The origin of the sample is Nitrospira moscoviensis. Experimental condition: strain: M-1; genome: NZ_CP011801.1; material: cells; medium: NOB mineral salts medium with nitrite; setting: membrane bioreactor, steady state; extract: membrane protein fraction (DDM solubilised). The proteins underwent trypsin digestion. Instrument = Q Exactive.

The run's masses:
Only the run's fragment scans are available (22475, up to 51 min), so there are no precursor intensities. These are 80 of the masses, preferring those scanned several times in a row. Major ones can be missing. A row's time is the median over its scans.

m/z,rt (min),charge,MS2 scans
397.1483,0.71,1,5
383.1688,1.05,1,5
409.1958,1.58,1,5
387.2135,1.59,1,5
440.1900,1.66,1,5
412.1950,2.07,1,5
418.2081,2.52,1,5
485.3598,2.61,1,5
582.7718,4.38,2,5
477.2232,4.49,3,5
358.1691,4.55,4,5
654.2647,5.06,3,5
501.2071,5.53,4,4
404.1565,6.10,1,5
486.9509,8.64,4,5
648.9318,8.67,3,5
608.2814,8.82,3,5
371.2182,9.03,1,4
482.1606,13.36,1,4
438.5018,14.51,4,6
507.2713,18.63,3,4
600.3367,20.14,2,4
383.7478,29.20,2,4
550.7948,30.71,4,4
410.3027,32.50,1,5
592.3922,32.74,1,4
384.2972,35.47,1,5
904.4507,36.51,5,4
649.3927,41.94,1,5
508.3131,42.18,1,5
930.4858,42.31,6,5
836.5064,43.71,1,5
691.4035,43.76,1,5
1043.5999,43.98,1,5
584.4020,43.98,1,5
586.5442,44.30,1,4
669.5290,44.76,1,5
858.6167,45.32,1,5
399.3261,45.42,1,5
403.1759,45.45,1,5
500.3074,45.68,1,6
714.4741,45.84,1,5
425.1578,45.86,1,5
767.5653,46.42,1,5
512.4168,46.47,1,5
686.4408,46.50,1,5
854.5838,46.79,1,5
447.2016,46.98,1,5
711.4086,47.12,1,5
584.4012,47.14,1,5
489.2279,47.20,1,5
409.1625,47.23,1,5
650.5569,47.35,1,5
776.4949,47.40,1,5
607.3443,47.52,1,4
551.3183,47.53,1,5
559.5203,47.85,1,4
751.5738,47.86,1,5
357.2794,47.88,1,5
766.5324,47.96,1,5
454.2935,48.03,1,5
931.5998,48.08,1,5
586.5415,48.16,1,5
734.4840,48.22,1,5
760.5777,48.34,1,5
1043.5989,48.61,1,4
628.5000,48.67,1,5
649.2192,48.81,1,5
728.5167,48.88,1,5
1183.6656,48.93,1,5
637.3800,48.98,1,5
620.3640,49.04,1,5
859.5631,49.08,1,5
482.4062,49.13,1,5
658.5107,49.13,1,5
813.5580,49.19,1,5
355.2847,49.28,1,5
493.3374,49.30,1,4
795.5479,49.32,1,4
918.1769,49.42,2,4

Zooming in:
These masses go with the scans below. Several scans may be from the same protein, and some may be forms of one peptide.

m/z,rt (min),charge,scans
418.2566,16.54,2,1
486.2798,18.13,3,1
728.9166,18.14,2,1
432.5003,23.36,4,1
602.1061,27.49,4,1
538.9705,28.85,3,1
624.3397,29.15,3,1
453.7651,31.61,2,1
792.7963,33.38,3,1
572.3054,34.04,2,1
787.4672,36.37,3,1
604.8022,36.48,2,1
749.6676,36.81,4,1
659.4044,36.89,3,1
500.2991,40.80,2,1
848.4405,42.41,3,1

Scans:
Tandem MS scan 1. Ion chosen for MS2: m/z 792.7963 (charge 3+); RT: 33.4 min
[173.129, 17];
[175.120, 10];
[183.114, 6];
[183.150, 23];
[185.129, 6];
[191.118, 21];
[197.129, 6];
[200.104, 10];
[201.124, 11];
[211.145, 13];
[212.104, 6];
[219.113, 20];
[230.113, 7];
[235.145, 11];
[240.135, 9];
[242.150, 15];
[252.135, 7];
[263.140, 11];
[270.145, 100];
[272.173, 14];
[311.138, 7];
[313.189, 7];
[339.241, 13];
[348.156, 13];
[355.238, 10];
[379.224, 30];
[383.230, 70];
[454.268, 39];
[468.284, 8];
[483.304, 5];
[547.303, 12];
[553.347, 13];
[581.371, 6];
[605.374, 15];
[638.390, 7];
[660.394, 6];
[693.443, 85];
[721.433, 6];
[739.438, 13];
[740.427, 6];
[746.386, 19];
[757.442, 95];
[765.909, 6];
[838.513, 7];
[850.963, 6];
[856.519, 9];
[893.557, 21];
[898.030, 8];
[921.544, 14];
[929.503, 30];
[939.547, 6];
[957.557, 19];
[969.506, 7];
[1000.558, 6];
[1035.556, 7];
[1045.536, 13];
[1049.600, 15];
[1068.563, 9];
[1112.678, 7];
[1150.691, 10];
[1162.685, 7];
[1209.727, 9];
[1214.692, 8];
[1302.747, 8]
Interpreted peaks:
- 175.120: y1
- 272.173: y2
- 547.303: y4
- 660.394: y5
- 757.442: y6
- 379.224: y6++
- 856.519: y7
- 957.557: y8
- 1214.692: y11
- 898.030: y16++
- 270.145: b2
- 383.230: b3
- 454.268: b4
- 1049.600: b9
- 1162.685: b10
- 483.304: y4-CH4SO
- 693.443: y6-CH4SO
- 893.557: y8-CH4SO
- 939.547: y8-H2O
- 1150.691: y11-CH4SO
- 252.135: b2-H2O
- 1302.747: b12-H2O
- 242.150: a2
- 355.238: a3
- 173.129: int(TV-CO)
- 183.114: int(TV-H2O)
- 183.150: int(PI-CO)
- 185.129: int(LA)
- 197.129: int(VP)
- 200.104: int(AQ)
- 201.124: int(TV)
- 211.145: int(PI)
- 313.189: int(QLA)
- 339.241: int(PIK)
- 468.284: int(PIKE)
- 581.371: int(PIKEL)
- 638.390: int(PIKELG)
Suggested sequence: (+27.99)-IQLAQPIKELGTVTVPIKM(+15.99)PR
Match confidence: 90%
Other candidates: n/a
Protein: Large ribosomal subunit protein bL9 (rplI, A0A0K2G6G8)

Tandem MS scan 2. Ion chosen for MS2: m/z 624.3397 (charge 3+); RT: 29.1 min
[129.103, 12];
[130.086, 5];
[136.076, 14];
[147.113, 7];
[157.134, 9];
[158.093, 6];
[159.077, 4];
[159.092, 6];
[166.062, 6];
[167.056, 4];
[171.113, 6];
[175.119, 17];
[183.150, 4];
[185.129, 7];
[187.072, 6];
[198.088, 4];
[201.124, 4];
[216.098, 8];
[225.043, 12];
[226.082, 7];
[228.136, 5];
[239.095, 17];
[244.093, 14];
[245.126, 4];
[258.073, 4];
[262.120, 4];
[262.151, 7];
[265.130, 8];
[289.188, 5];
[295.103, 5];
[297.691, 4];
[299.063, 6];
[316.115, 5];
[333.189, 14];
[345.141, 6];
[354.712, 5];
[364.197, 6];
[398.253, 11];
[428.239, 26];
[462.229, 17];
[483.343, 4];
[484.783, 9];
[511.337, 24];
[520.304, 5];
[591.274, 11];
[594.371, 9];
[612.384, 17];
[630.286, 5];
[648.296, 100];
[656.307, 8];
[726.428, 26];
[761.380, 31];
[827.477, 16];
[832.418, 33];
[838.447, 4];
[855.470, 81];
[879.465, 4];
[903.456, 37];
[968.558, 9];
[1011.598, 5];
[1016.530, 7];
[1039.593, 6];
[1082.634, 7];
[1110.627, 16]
Interpreted peaks:
- 175.119: y1
- 855.470: y8
- 428.239: y8++
- 968.558: y9
- 484.783: y9++
- 879.465: y15++
- 398.253: b3
- 903.456: b7
- 1016.530: b8
- 158.093: y1-NH3
- 838.447: y8-NH3
- 159.092: immonium W
Suggested sequence: LRQDGWFLVATKGSHR
Match confidence: 90%
Other candidates: n/a
Protein: Putative periplasmic or secreted lipoprotein (NITMOv2_4353, A0A0K2GIN3)

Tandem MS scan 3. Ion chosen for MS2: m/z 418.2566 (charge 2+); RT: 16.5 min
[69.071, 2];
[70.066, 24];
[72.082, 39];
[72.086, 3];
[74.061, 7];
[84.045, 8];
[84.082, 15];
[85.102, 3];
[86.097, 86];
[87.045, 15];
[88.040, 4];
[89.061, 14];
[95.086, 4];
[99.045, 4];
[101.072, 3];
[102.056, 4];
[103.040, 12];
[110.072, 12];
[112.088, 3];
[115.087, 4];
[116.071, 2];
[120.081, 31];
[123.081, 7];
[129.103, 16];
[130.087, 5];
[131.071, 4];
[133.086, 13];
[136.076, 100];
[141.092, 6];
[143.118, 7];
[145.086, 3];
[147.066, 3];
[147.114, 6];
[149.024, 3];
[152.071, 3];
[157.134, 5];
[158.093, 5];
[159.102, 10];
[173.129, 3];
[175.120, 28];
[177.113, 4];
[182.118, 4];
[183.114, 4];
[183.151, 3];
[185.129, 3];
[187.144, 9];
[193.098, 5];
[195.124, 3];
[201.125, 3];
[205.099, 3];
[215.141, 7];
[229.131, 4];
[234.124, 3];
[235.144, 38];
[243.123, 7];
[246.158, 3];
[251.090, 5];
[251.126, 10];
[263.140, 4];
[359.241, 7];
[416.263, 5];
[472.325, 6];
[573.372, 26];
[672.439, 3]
Interpreted peaks:
- 175.120: y1
- 246.158: y2
- 359.241: y3
- 472.325: y4
- 573.372: y5
- 672.439: y6
- 263.140: b2
- 158.093: y1-NH3
- 229.131: y2-NH3
- 235.144: a2
- 157.134: int(IA-CO)
- 173.129: int(VT-CO)
- 183.114: int(VT-H2O)
- 185.129: int(IA)
- 187.144: int(TL-CO)
- 201.125: int(VT)
- 215.141: int(TL)
- 72.082: immonium V
- 74.061: immonium T
- 86.097: immonium L/I
- 112.088: immonium R-NH3
- 136.076: immonium Y
Suggested sequence: YVTLIAR
Match confidence: 99%
Other candidates: n/a
Protein: Putative Acyl-CoA dehydrogenase (NITMOv2_0068, A0A0K2G6F5)

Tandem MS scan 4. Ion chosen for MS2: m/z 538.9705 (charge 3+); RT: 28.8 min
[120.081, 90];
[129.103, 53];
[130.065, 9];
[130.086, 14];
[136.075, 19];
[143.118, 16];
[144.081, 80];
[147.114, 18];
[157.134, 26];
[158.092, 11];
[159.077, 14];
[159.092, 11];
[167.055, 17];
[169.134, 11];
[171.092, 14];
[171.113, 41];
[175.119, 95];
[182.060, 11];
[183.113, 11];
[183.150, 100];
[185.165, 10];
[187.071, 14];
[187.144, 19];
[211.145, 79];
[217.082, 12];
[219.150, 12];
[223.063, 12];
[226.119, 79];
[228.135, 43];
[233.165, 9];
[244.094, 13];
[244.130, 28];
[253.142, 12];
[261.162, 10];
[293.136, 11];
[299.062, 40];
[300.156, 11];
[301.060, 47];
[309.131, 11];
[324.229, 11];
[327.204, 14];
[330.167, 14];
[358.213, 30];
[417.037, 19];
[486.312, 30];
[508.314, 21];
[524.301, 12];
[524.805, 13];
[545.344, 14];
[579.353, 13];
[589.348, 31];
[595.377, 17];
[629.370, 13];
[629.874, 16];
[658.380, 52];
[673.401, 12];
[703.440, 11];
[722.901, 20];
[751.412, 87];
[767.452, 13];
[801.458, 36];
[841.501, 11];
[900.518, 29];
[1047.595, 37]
Interpreted peaks:
- 175.119: y1
- 589.348: y5
- 486.312: y8++
- 629.874: y11++
- 658.380: y12++
- 722.901: y13++
- 751.412: y14++
- 171.113: b2
- 300.156: b3
- 158.092: y1-NH3
- 841.501: y7-NH3
- 143.118: a2
- 244.094: int(GEG)
- 330.167: int(TDI)
- 120.081: immonium F
Suggested sequence: IGEGATDILRPFVAR
Match confidence: 99%
Other candidates: n/a
Protein: Putative Acyl-CoA dehydrogenase (NITMOv2_0068, A0A0K2G6F5)
Likely also present: GSVIPLFVQQIKER [z=3] - b3 244.130, y4 545.344, y5 673.401, y6 801.458, y8 1047.595

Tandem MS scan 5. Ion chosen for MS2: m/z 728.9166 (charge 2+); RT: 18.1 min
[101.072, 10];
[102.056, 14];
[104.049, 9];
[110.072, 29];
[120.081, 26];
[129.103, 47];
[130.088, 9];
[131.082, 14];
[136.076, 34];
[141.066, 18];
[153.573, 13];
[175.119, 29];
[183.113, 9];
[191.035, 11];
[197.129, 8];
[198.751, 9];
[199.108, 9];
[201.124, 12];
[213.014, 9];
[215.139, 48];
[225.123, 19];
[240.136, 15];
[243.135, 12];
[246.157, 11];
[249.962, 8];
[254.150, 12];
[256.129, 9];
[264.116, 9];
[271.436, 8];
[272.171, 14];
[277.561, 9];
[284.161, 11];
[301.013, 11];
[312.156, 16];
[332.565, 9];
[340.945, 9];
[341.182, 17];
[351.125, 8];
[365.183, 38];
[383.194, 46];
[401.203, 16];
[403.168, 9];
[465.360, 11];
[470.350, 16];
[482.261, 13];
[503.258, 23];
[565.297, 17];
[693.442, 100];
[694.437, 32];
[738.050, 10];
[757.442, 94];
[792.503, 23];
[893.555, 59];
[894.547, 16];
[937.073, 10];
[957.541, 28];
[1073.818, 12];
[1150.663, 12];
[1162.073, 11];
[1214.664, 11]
Against scan 1, the neutral mass is about 919.55 Da lighter. The peaks in common include that scan's y1, y2, y6 and y8. Moved by the same mass: that scan's b10 to 243.135 (b2 here).
Interpreted peaks:
- 175.119: y1
- 272.171: y2
- 757.442: y6
- 957.541: y8
- 243.135: b2
- 401.203: b4
- 693.442: y6-CH4SO
- 893.555: y8-CH4SO
- 225.123: b2-H2O
- 383.194: b4-H2O
- 482.261: b5-H2O
- 102.056: a1
- 215.139: a2
Suggested sequence: ELGTVTVPIKM(+15.99)PR
Match confidence: 99%
Other candidates: n/a
Protein: Large ribosomal subunit protein bL9 (rplI, A0A0K2G6G8)

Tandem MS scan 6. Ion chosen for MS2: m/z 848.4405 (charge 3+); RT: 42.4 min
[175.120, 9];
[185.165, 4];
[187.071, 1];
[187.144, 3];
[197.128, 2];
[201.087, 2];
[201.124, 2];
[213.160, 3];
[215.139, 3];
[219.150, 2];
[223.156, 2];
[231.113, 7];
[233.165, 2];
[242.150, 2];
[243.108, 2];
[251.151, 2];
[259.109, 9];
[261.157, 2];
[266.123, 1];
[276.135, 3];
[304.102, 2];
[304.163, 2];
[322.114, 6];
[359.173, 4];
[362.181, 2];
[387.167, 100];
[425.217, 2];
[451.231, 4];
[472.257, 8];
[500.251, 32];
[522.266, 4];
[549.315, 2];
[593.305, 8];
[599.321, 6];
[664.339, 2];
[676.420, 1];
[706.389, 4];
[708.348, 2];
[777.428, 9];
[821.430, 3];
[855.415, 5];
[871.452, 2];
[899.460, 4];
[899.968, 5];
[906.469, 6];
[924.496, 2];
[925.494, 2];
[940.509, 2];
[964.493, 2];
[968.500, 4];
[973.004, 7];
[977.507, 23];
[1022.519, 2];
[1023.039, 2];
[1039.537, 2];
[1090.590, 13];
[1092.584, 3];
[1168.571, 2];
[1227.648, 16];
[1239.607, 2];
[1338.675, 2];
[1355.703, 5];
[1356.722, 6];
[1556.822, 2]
Interpreted peaks:
- 175.120: y1
- 304.163: y2
- 451.231: y3
- 522.266: y4
- 593.305: y5
- 706.389: y6
- 777.428: y7
- 906.469: y8
- 977.507: y9
- 1090.590: y10
- 1227.648: y11
- 1355.703: y12
- 899.460: y18++
- 973.004: y19++
- 259.109: b2
- 387.167: b3
- 500.251: b4
- 599.321: b5
- 1338.675: y12-NH3
- 964.493: y19-NH3++
- 231.113: a2
- 359.173: a3
- 472.257: a4
- 185.165: int(LV-CO)
- 201.087: int(AE)
- 201.124: int(SL)
- 213.160: int(LV)
- 223.156: int(HI-CO)
- 242.150: int(QL)
- 243.108: int(GGGA)
- 251.151: int(HI)
- 266.123: int(QH)
- 276.135: int(FQ)
- 899.968: y18++ M+1
Suggested sequence: (-17.03)-QFQLVFGGGASLQHIAEAIAAFER
Match confidence: 99%
Other candidates: n/a
Protein: Methylamine utilization protein MauG (ccA1, A0A0K2G8U7)

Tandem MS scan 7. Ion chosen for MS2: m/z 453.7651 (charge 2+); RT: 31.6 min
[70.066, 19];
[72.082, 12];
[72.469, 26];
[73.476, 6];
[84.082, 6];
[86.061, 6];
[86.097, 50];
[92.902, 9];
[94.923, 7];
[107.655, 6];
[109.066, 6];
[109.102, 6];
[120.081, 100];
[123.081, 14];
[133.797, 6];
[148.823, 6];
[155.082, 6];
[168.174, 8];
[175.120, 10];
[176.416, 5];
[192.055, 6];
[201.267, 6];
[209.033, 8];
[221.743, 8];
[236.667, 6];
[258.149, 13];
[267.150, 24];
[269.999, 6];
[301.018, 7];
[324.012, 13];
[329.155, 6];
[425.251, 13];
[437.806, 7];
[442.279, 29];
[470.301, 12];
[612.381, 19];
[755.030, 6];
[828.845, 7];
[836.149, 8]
Interpreted peaks:
- 175.120: y1
- 442.279: y4
- 612.381: y6
- 425.251: y4-NH3
- 267.150: a2
- 155.082: int(PG)
- 70.066: immonium P
- 86.097: immonium L/I
- 120.081: immonium F
Suggested sequence: FFGLPGLR
Match confidence: 90%
Other candidates: n/a
Protein: threonine-phosphate decarboxylase (cobD, A0A0K2GBD4)

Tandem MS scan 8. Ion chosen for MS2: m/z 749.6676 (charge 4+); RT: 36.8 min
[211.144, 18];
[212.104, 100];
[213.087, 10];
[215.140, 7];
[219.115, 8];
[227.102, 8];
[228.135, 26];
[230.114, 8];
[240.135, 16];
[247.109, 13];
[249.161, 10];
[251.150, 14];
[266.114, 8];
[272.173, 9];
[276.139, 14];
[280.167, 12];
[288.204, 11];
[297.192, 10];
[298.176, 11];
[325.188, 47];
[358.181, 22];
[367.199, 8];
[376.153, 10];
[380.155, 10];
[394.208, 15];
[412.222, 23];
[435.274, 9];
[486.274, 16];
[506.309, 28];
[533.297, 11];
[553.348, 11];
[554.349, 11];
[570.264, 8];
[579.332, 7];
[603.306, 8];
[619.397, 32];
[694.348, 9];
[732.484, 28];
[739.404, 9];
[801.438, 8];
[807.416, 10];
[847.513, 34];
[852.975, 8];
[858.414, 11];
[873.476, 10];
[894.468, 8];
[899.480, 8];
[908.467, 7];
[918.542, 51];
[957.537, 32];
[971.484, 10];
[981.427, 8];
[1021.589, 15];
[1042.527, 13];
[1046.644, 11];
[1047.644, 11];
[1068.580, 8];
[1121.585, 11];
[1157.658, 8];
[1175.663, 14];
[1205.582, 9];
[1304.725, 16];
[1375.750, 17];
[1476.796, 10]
Interpreted peaks:
- 288.204: y2
- 435.274: y3
- 506.309: y4
- 619.397: y5
- 732.484: y6
- 847.513: y7
- 918.542: y8
- 1046.644: y9
- 1175.663: y10
- 1304.725: y11
- 1375.750: y12
- 1476.796: y13
- 957.537: y17++
- 1021.589: y18++
- 694.348: b7
- 1157.658: y10-H2O
- 579.332: y10-H2O++
- 266.114: b3-NH3
- 380.155: b4-NH3
- 280.167: int(LSP-H2O)
- 298.176: int(LSP)
- 325.188: int(PNL)
- 358.181: int(PLM(+15.99))
- 412.222: int(PNLS)
- 486.274: int(PLM(+15.99)K)
- 1047.644: y9 M+1
Suggested sequence: ANPNLSPLM(+15.99)KPLNLTAEEKADLIAFLR
Match confidence: 99%
Other candidates: n/a
Protein: Methylamine utilization protein MauG (ccA1, A0A0K2G8U7)

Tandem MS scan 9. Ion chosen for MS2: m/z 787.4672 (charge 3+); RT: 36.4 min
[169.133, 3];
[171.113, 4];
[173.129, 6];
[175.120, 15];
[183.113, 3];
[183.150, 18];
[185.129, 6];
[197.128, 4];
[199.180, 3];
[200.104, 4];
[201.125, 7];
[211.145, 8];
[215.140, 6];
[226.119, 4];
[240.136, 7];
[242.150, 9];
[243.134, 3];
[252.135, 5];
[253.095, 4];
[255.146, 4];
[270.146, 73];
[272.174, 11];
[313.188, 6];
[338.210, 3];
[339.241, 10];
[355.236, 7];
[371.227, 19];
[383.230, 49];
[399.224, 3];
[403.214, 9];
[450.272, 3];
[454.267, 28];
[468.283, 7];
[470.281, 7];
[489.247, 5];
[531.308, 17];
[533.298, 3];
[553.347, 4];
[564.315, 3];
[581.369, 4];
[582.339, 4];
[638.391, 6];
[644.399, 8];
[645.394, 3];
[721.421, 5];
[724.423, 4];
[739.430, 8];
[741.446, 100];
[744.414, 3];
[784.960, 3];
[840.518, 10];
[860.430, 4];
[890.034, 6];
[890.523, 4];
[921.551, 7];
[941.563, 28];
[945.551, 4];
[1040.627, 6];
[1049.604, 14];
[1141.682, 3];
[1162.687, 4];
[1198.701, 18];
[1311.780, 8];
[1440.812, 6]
Compared with scan 1, the neutral mass is about 15.99 Da lighter. The peaks in common include that scan's b2, b3, b4, b9, b10, y1 and y2. Shifted by that mass, divided by the ion's charge: that scan's y4 to 531.308, y5 to 644.399, y6 to 741.446, y6++ to 371.227, y7 to 840.518.
Interpreted peaks:
- 175.120: y1
- 272.174: y2
- 403.214: y3
- 531.308: y4
- 644.399: y5
- 741.446: y6
- 371.227: y6++
- 840.518: y7
- 941.563: y8
- 1040.627: y9
- 1141.682: y10
- 1198.701: y11
- 1311.780: y12
- 784.960: y14++
- 890.034: y16++
- 270.146: b2
- 383.230: b3
- 454.267: b4
- 1049.604: b9
- 1162.687: b10
- 255.146: y2-NH3
- 724.423: y6-NH3
- 945.551: y17-NH3++
- 252.135: b2-H2O
- 564.315: b5-H2O
- 242.150: a2
- 355.236: a3
- 169.133: int(VP-CO)
- 171.113: int(LG)
- 173.129: int(TV-CO)
- 183.113: int(TV-H2O)
- 183.150: int(PI-CO)
- 185.129: int(LA)
- 197.128: int(VP)
- 200.104: int(AQ)
- 201.125: int(TV)
- 211.145: int(PI)
- 215.140: int(EL-CO)
- 226.119: int(QP)
- 243.134: int(EL)
- 313.188: int(QLA)
- 339.241: int(PIK)
- 468.283: int(PIKE)
- 470.281: int(PIKM)
- 581.369: int(PIKEL)
- 638.391: int(PIKELG)
Suggested sequence: (+27.99)-IQLAQPIKELGTVTVPIKMPR
Match confidence: 90%
Other candidates: n/a
Protein: Large ribosomal subunit protein bL9 (rplI, A0A0K2G6G8)

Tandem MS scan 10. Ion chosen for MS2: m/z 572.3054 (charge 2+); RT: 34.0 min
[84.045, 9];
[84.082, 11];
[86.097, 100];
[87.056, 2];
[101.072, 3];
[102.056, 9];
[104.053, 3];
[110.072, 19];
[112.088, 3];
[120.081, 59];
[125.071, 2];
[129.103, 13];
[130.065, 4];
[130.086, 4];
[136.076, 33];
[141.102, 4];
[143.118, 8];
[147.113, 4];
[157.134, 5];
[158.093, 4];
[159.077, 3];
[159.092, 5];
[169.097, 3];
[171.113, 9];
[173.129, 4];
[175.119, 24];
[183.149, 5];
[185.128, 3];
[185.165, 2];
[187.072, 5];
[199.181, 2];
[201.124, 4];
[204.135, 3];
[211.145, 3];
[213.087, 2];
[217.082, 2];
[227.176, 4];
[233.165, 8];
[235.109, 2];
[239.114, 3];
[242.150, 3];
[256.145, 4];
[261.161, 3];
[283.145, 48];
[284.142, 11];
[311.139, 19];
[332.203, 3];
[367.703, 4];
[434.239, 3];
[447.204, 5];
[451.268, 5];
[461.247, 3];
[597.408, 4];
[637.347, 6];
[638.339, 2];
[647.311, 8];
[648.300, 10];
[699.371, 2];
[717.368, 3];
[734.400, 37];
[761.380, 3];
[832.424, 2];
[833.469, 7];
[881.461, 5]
Interpreted peaks:
- 175.119: y1
- 451.268: y3
- 637.347: y4
- 734.400: y5
- 367.703: y5++
- 833.469: y6
- 311.139: b2
- 158.093: y1-NH3
- 434.239: y3-NH3
- 717.368: y5-NH3
- 283.145: a2
- 256.145: int(PW-CO)
- 284.142: int(PW)
- 447.204: int(PWY)
- 86.097: immonium L/I
- 112.088: immonium R-NH3
- 120.081: immonium F
- 136.076: immonium Y
- 159.092: immonium W
Suggested sequence: FYVPWYLR
Match confidence: 99%
Other candidates: n/a
Protein: Putative Acyl-CoA dehydrogenase (NITMOv2_0068, A0A0K2G6F5)

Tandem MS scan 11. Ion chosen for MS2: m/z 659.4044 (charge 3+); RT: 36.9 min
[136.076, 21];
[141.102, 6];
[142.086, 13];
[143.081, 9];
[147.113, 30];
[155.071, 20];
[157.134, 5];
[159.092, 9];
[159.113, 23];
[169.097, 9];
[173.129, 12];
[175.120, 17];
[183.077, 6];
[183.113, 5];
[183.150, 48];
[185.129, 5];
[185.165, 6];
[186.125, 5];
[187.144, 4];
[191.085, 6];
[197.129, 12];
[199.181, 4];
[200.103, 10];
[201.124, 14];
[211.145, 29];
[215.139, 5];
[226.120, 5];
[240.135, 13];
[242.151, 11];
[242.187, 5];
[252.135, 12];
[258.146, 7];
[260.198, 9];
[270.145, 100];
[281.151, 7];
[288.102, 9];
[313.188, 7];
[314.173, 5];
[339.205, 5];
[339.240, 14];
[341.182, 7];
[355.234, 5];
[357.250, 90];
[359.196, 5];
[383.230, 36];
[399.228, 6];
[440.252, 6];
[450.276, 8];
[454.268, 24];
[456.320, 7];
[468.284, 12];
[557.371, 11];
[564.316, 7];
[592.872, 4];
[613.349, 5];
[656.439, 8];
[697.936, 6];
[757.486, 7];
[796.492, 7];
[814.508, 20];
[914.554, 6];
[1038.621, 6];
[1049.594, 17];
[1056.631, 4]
Compared with scan 9, this peptide measures about 384.19 Da lighter. Recurring here: scan 9's b2, b3, b4 and b9. Moved by the same mass: that scan's y6 to 357.250 (y3 here), y7 to 456.320 (y4 here), y8 to 557.371 (y5 here), y9 to 656.439 (y6 here), y10 to 757.486 (y7 here).
Interpreted peaks:
- 147.113: y1
- 260.198: y2
- 357.250: y3
- 456.320: y4
- 557.371: y5
- 656.439: y6
- 757.486: y7
- 814.508: y8
- 1056.631: y10
- 592.872: y11++
- 697.936: y13++
- 142.086: b1
- 270.145: b2
- 383.230: b3
- 454.268: b4
- 1049.594: b9
- 242.187: y2-H2O
- 339.240: y3-H2O
- 796.492: y8-H2O
- 1038.621: y10-H2O
- 252.135: b2-H2O
- 564.316: b5-H2O
- 242.151: a2
- 355.234: a3
- 157.134: int(LA-CO)
- 173.129: int(TV-CO)
- 183.113: int(TV-H2O)
- 183.150: int(PI-CO)
- 185.129: int(LA)
- 197.129: int(VP)
- 200.103: int(AQ)
- 201.124: int(TV)
- 211.145: int(PI)
- 226.120: int(QP)
- 240.135: int(KE-H2O)
- 258.146: int(KE)
- 313.188: int(QLA)
- 339.205: int(QPI)
- 359.196: int(GTVT)
- 468.284: int(PIKE)
Suggested sequence: (+27.99)-IQLAQPIKELGTVTVPIK
Match confidence: 90%
Other candidates: n/a
Protein: Large ribosomal subunit protein bL9 (rplI, A0A0K2G6G8)

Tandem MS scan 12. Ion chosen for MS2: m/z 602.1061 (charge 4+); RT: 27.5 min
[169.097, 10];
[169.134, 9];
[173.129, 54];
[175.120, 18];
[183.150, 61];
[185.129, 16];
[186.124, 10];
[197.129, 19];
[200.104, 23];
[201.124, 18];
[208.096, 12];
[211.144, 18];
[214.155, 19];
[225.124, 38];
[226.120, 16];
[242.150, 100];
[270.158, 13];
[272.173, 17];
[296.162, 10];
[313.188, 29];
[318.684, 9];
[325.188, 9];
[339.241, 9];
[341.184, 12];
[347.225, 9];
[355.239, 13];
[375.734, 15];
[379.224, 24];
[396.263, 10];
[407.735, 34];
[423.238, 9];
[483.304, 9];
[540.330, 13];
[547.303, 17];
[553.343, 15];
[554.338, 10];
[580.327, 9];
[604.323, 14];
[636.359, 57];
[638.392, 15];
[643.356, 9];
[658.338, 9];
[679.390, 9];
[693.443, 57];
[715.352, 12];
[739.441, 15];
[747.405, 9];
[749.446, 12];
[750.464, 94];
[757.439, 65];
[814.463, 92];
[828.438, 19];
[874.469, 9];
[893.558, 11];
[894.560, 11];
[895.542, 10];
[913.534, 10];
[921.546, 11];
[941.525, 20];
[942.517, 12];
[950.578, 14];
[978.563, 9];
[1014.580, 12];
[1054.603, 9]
Interpreted peaks:
- 175.120: y1
- 272.173: y2
- 604.323: y4
- 814.463: y6
- 407.735: y6++
- 913.534: y7
- 1014.580: y8
- 636.359: y11++
- 242.150: b2
- 355.239: b3
- 554.338: b5
- 540.330: y4-CH4SO
- 750.464: y6-CH4SO
- 375.734: y6-CH4SO++
- 950.578: y8-CH4SO
- 225.124: b2-NH3
- 214.155: a2
- 313.188: int(QLA)
- 339.241: int(PIK)
- 396.263: int(PIK(+57.02))
- 638.392: int(PIKELG)
Suggested sequence: IQLAQPIKELGTVTVPIK(+57.02)M(+15.99)PR
Match confidence: 70%
Other candidates: n/a
Protein: Large ribosomal subunit protein bL9 (rplI, A0A0K2G6G8), if the peptide is right

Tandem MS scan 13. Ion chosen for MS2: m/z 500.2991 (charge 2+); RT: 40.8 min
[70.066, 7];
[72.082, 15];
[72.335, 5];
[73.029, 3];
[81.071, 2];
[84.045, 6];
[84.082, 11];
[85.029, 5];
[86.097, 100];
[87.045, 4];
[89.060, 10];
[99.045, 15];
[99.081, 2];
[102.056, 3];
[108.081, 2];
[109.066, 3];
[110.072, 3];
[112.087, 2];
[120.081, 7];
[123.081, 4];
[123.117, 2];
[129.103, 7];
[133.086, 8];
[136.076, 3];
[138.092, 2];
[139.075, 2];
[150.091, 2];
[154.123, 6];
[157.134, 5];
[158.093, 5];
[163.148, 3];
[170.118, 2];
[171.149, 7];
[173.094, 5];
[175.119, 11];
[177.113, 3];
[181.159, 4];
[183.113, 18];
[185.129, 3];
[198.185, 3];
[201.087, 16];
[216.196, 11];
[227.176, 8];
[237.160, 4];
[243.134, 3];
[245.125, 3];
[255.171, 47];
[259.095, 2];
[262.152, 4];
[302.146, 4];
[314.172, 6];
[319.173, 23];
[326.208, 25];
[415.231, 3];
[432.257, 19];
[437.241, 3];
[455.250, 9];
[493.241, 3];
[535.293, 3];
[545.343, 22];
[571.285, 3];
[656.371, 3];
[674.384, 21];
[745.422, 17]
Interpreted peaks:
- 175.119: y1
- 262.152: y2
- 319.173: y3
- 432.257: y4
- 545.343: y5
- 674.384: y6
- 745.422: y7
- 255.171: b2
- 326.208: b3
- 455.250: b4
- 158.093: y1-NH3
- 245.125: y2-NH3
- 302.146: y3-NH3
- 415.231: y4-NH3
- 656.371: y6-H2O
- 237.160: b2-H2O
- 437.241: b4-H2O
- 227.176: a2
- 157.134: int(LA-CO)
- 173.094: int(AE-CO)
- 185.129: int(LA)
- 201.087: int(AE)
- 243.134: int(EL)
- 314.172: int(LAE)
- 84.045: immonium E-H2O
- 86.097: immonium L/I
- 102.056: immonium E
- 112.087: immonium R-NH3
Suggested sequence: (+27.99)-ILAELLGSR
Match confidence: 85%
Other candidates: n/a
Protein: threonine-phosphate decarboxylase (cobD, A0A0K2GBD4)

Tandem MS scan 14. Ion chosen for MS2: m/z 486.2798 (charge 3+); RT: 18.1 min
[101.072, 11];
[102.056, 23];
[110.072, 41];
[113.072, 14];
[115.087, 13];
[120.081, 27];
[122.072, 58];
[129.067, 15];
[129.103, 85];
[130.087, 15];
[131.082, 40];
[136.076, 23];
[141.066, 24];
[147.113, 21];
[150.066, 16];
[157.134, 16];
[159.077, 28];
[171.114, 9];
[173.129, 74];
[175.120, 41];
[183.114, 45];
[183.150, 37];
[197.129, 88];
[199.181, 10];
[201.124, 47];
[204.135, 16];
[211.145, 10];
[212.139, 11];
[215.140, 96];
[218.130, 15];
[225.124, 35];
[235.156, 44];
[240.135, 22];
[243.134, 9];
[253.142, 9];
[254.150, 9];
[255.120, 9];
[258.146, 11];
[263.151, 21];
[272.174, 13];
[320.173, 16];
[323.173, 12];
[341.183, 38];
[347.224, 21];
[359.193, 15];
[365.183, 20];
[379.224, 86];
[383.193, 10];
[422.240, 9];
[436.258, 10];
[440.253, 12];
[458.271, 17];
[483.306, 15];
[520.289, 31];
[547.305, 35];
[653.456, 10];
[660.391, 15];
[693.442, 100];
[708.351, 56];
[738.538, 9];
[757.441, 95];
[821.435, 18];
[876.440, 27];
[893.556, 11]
The same neutral mass as scan 5, in a different charge state and at about the same time. The peaks in common include that scan's b2, y1, y2 and y6.
Interpreted peaks:
- 175.120: y1
- 272.174: y2
- 547.305: y4
- 660.391: y5
- 757.441: y6
- 379.224: y6++
- 243.134: b2
- 483.306: y4-CH4SO
- 693.442: y6-CH4SO
- 347.224: y6-CH4SO++
- 893.556: y8-CH4SO
- 225.124: b2-H2O
- 383.193: b4-H2O
- 102.056: a1
- 215.140: a2
- 240.135: int(GTV-H2O)
- 258.146: int(GTV)
- 359.193: int(GTVT)
Suggested sequence: ELGTVTVPIKM(+15.99)PR
Match confidence: 99%
Other candidates: n/a
Protein: Large ribosomal subunit protein bL9 (rplI, A0A0K2G6G8)

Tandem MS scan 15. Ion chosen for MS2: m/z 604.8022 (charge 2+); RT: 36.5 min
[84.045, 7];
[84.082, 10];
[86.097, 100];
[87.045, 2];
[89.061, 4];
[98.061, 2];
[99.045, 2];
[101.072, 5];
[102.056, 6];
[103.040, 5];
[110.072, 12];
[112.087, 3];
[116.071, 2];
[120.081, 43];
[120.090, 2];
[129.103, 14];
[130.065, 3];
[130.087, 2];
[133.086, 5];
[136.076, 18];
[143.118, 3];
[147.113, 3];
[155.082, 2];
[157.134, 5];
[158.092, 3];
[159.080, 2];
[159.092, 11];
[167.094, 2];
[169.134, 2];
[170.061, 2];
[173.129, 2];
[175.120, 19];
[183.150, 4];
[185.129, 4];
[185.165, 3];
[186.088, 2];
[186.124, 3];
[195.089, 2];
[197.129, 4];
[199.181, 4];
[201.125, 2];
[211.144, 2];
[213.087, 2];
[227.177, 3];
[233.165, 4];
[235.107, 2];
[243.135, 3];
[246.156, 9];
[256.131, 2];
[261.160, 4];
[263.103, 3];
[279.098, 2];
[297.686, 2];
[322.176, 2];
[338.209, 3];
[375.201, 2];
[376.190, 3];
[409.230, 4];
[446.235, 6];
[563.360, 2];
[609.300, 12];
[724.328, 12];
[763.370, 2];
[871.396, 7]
Interpreted peaks:
- 175.120: y1
- 246.156: y2
- 375.201: y3
- 446.235: y4
- 609.300: y5
- 724.328: y6
- 871.396: y7
- 338.209: b3
- 763.370: b6
- 158.092: y1-NH3
- 84.045: a1
- 197.129: a2
- 199.181: int(IL-CO)
- 227.177: int(IL)
- 233.165: int(LF-CO)
- 235.107: int(YA)
- 261.160: int(LF)
- 263.103: int(FD)
- 279.098: int(DY)
- 376.190: int(LFD)
- 86.097: immonium L/I
- 101.072: immonium Q
- 102.056: immonium E
- 112.087: immonium R-NH3
- 120.081: immonium F
- 136.076: immonium Y
Suggested sequence: (-17.03)-QILFDYAEAR
Match confidence: 99%
Other candidates: n/a
Protein: Putative Heavy metal efflux system, outer membrane lipoprotein (NITMOv2_2614, A0A0K2GEK0)

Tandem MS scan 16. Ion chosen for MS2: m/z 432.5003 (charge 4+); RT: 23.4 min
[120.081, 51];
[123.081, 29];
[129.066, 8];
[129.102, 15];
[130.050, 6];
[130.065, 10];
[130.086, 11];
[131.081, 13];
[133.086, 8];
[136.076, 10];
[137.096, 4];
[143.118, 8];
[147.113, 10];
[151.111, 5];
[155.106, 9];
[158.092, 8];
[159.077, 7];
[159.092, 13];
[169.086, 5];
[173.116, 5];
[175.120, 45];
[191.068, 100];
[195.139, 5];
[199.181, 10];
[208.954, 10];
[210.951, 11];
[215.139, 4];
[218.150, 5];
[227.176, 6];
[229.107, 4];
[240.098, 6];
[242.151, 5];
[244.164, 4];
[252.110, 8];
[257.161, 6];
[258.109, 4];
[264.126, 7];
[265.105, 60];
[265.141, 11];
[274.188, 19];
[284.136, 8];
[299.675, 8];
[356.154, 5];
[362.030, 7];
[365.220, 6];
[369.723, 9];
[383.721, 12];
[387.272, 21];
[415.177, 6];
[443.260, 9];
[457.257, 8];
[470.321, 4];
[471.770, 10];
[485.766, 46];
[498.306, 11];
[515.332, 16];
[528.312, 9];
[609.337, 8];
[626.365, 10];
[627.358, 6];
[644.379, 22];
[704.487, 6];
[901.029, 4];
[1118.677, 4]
Interpreted peaks:
- 175.120: y1
- 274.188: y2
- 387.272: y3
- 515.332: y4
- 644.379: y5
- 299.675: b5++
- 383.721: b7++
- 457.257: b8++
- 485.766: b9++
- 158.092: y1-NH3
- 257.161: y2-NH3
- 498.306: y4-NH3
- 626.365: y5-H2O
- 120.081: immonium F
Suggested sequence: RVRGEPAFGIEQLVR
Match confidence: 99%
Other candidates: n/a
Protein: Putative Acyl-CoA dehydrogenase (NITMOv2_0068, A0A0K2G6F5)

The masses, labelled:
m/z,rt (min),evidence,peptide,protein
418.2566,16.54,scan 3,YVTLIAR,Putative Acyl-CoA dehydrogenase (A0A0K2G6F5)
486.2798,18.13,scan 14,ELGTVTVPIKM(+15.99)PR,rplI
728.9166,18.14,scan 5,ELGTVTVPIKM(+15.99)PR,rplI
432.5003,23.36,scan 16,RVRGEPAFGIEQLVR,Putative Acyl-CoA dehydrogenase (A0A0K2G6F5)
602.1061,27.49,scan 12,IQLAQPIKELGTVTVPIK(+57.02)M(+15.99)PR (uncertain),"rplI, if the peptide is right"
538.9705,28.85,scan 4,IGEGATDILRPFVAR,Putative Acyl-CoA dehydrogenase (A0A0K2G6F5)
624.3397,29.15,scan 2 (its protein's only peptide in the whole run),LRQDGWFLVATKGSHR,Putative periplasmic or secreted lipoprotein (A0A0K2GIN3) (rests on one peptide)
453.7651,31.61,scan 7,FFGLPGLR,cobD
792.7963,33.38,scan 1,(+27.99)-IQLAQPIKELGTVTVPIKM(+15.99)PR,rplI
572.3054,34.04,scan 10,FYVPWYLR,Putative Acyl-CoA dehydrogenase (A0A0K2G6F5)
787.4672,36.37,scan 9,(+27.99)-IQLAQPIKELGTVTVPIKMPR,rplI
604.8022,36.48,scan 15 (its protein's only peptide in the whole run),(-17.03)-QILFDYAEAR,"Putative Heavy metal efflux system, outer membrane lipoprotein (A0A0K2GEK0) (rests on one peptide)"
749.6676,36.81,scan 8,ANPNLSPLM(+15.99)KPLNLTAEEKADLIAFLR,ccA1
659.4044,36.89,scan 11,(+27.99)-IQLAQPIKELGTVTVPIK,rplI
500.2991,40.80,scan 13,(+27.99)-ILAELLGSR,cobD
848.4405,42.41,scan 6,(-17.03)-QFQLVFGGGASLQHIAEAIAAFER,ccA1

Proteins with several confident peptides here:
- Scans 1, 5, 9, 11 and 14: 3 peptides of Large ribosomal subunit protein bL9 (rplI, A0A0K2G6G8). These scans cover residues 114-134 of its 158 residues. Scan 12 may belong here too.
- Scans 3, 4, 10 and 16: 4 peptides of Putative Acyl-CoA dehydrogenase (NITMOv2_0068, A0A0K2G6F5). These scans cover residues 221-227, 426-440, 447-461 and 494-501 of its 659 residues.
- Scans 6 and 8: 2 peptides of Methylamine utilization protein MauG (ccA1, A0A0K2G8U7). These scans cover residues 149-172 and 289-315 of its 331 residues.
- Scans 7 and 13: 2 peptides of threonine-phosphate decarboxylase (cobD, A0A0K2GBD4). These scans cover residues 228-235 and 364-372 of its 372 residues.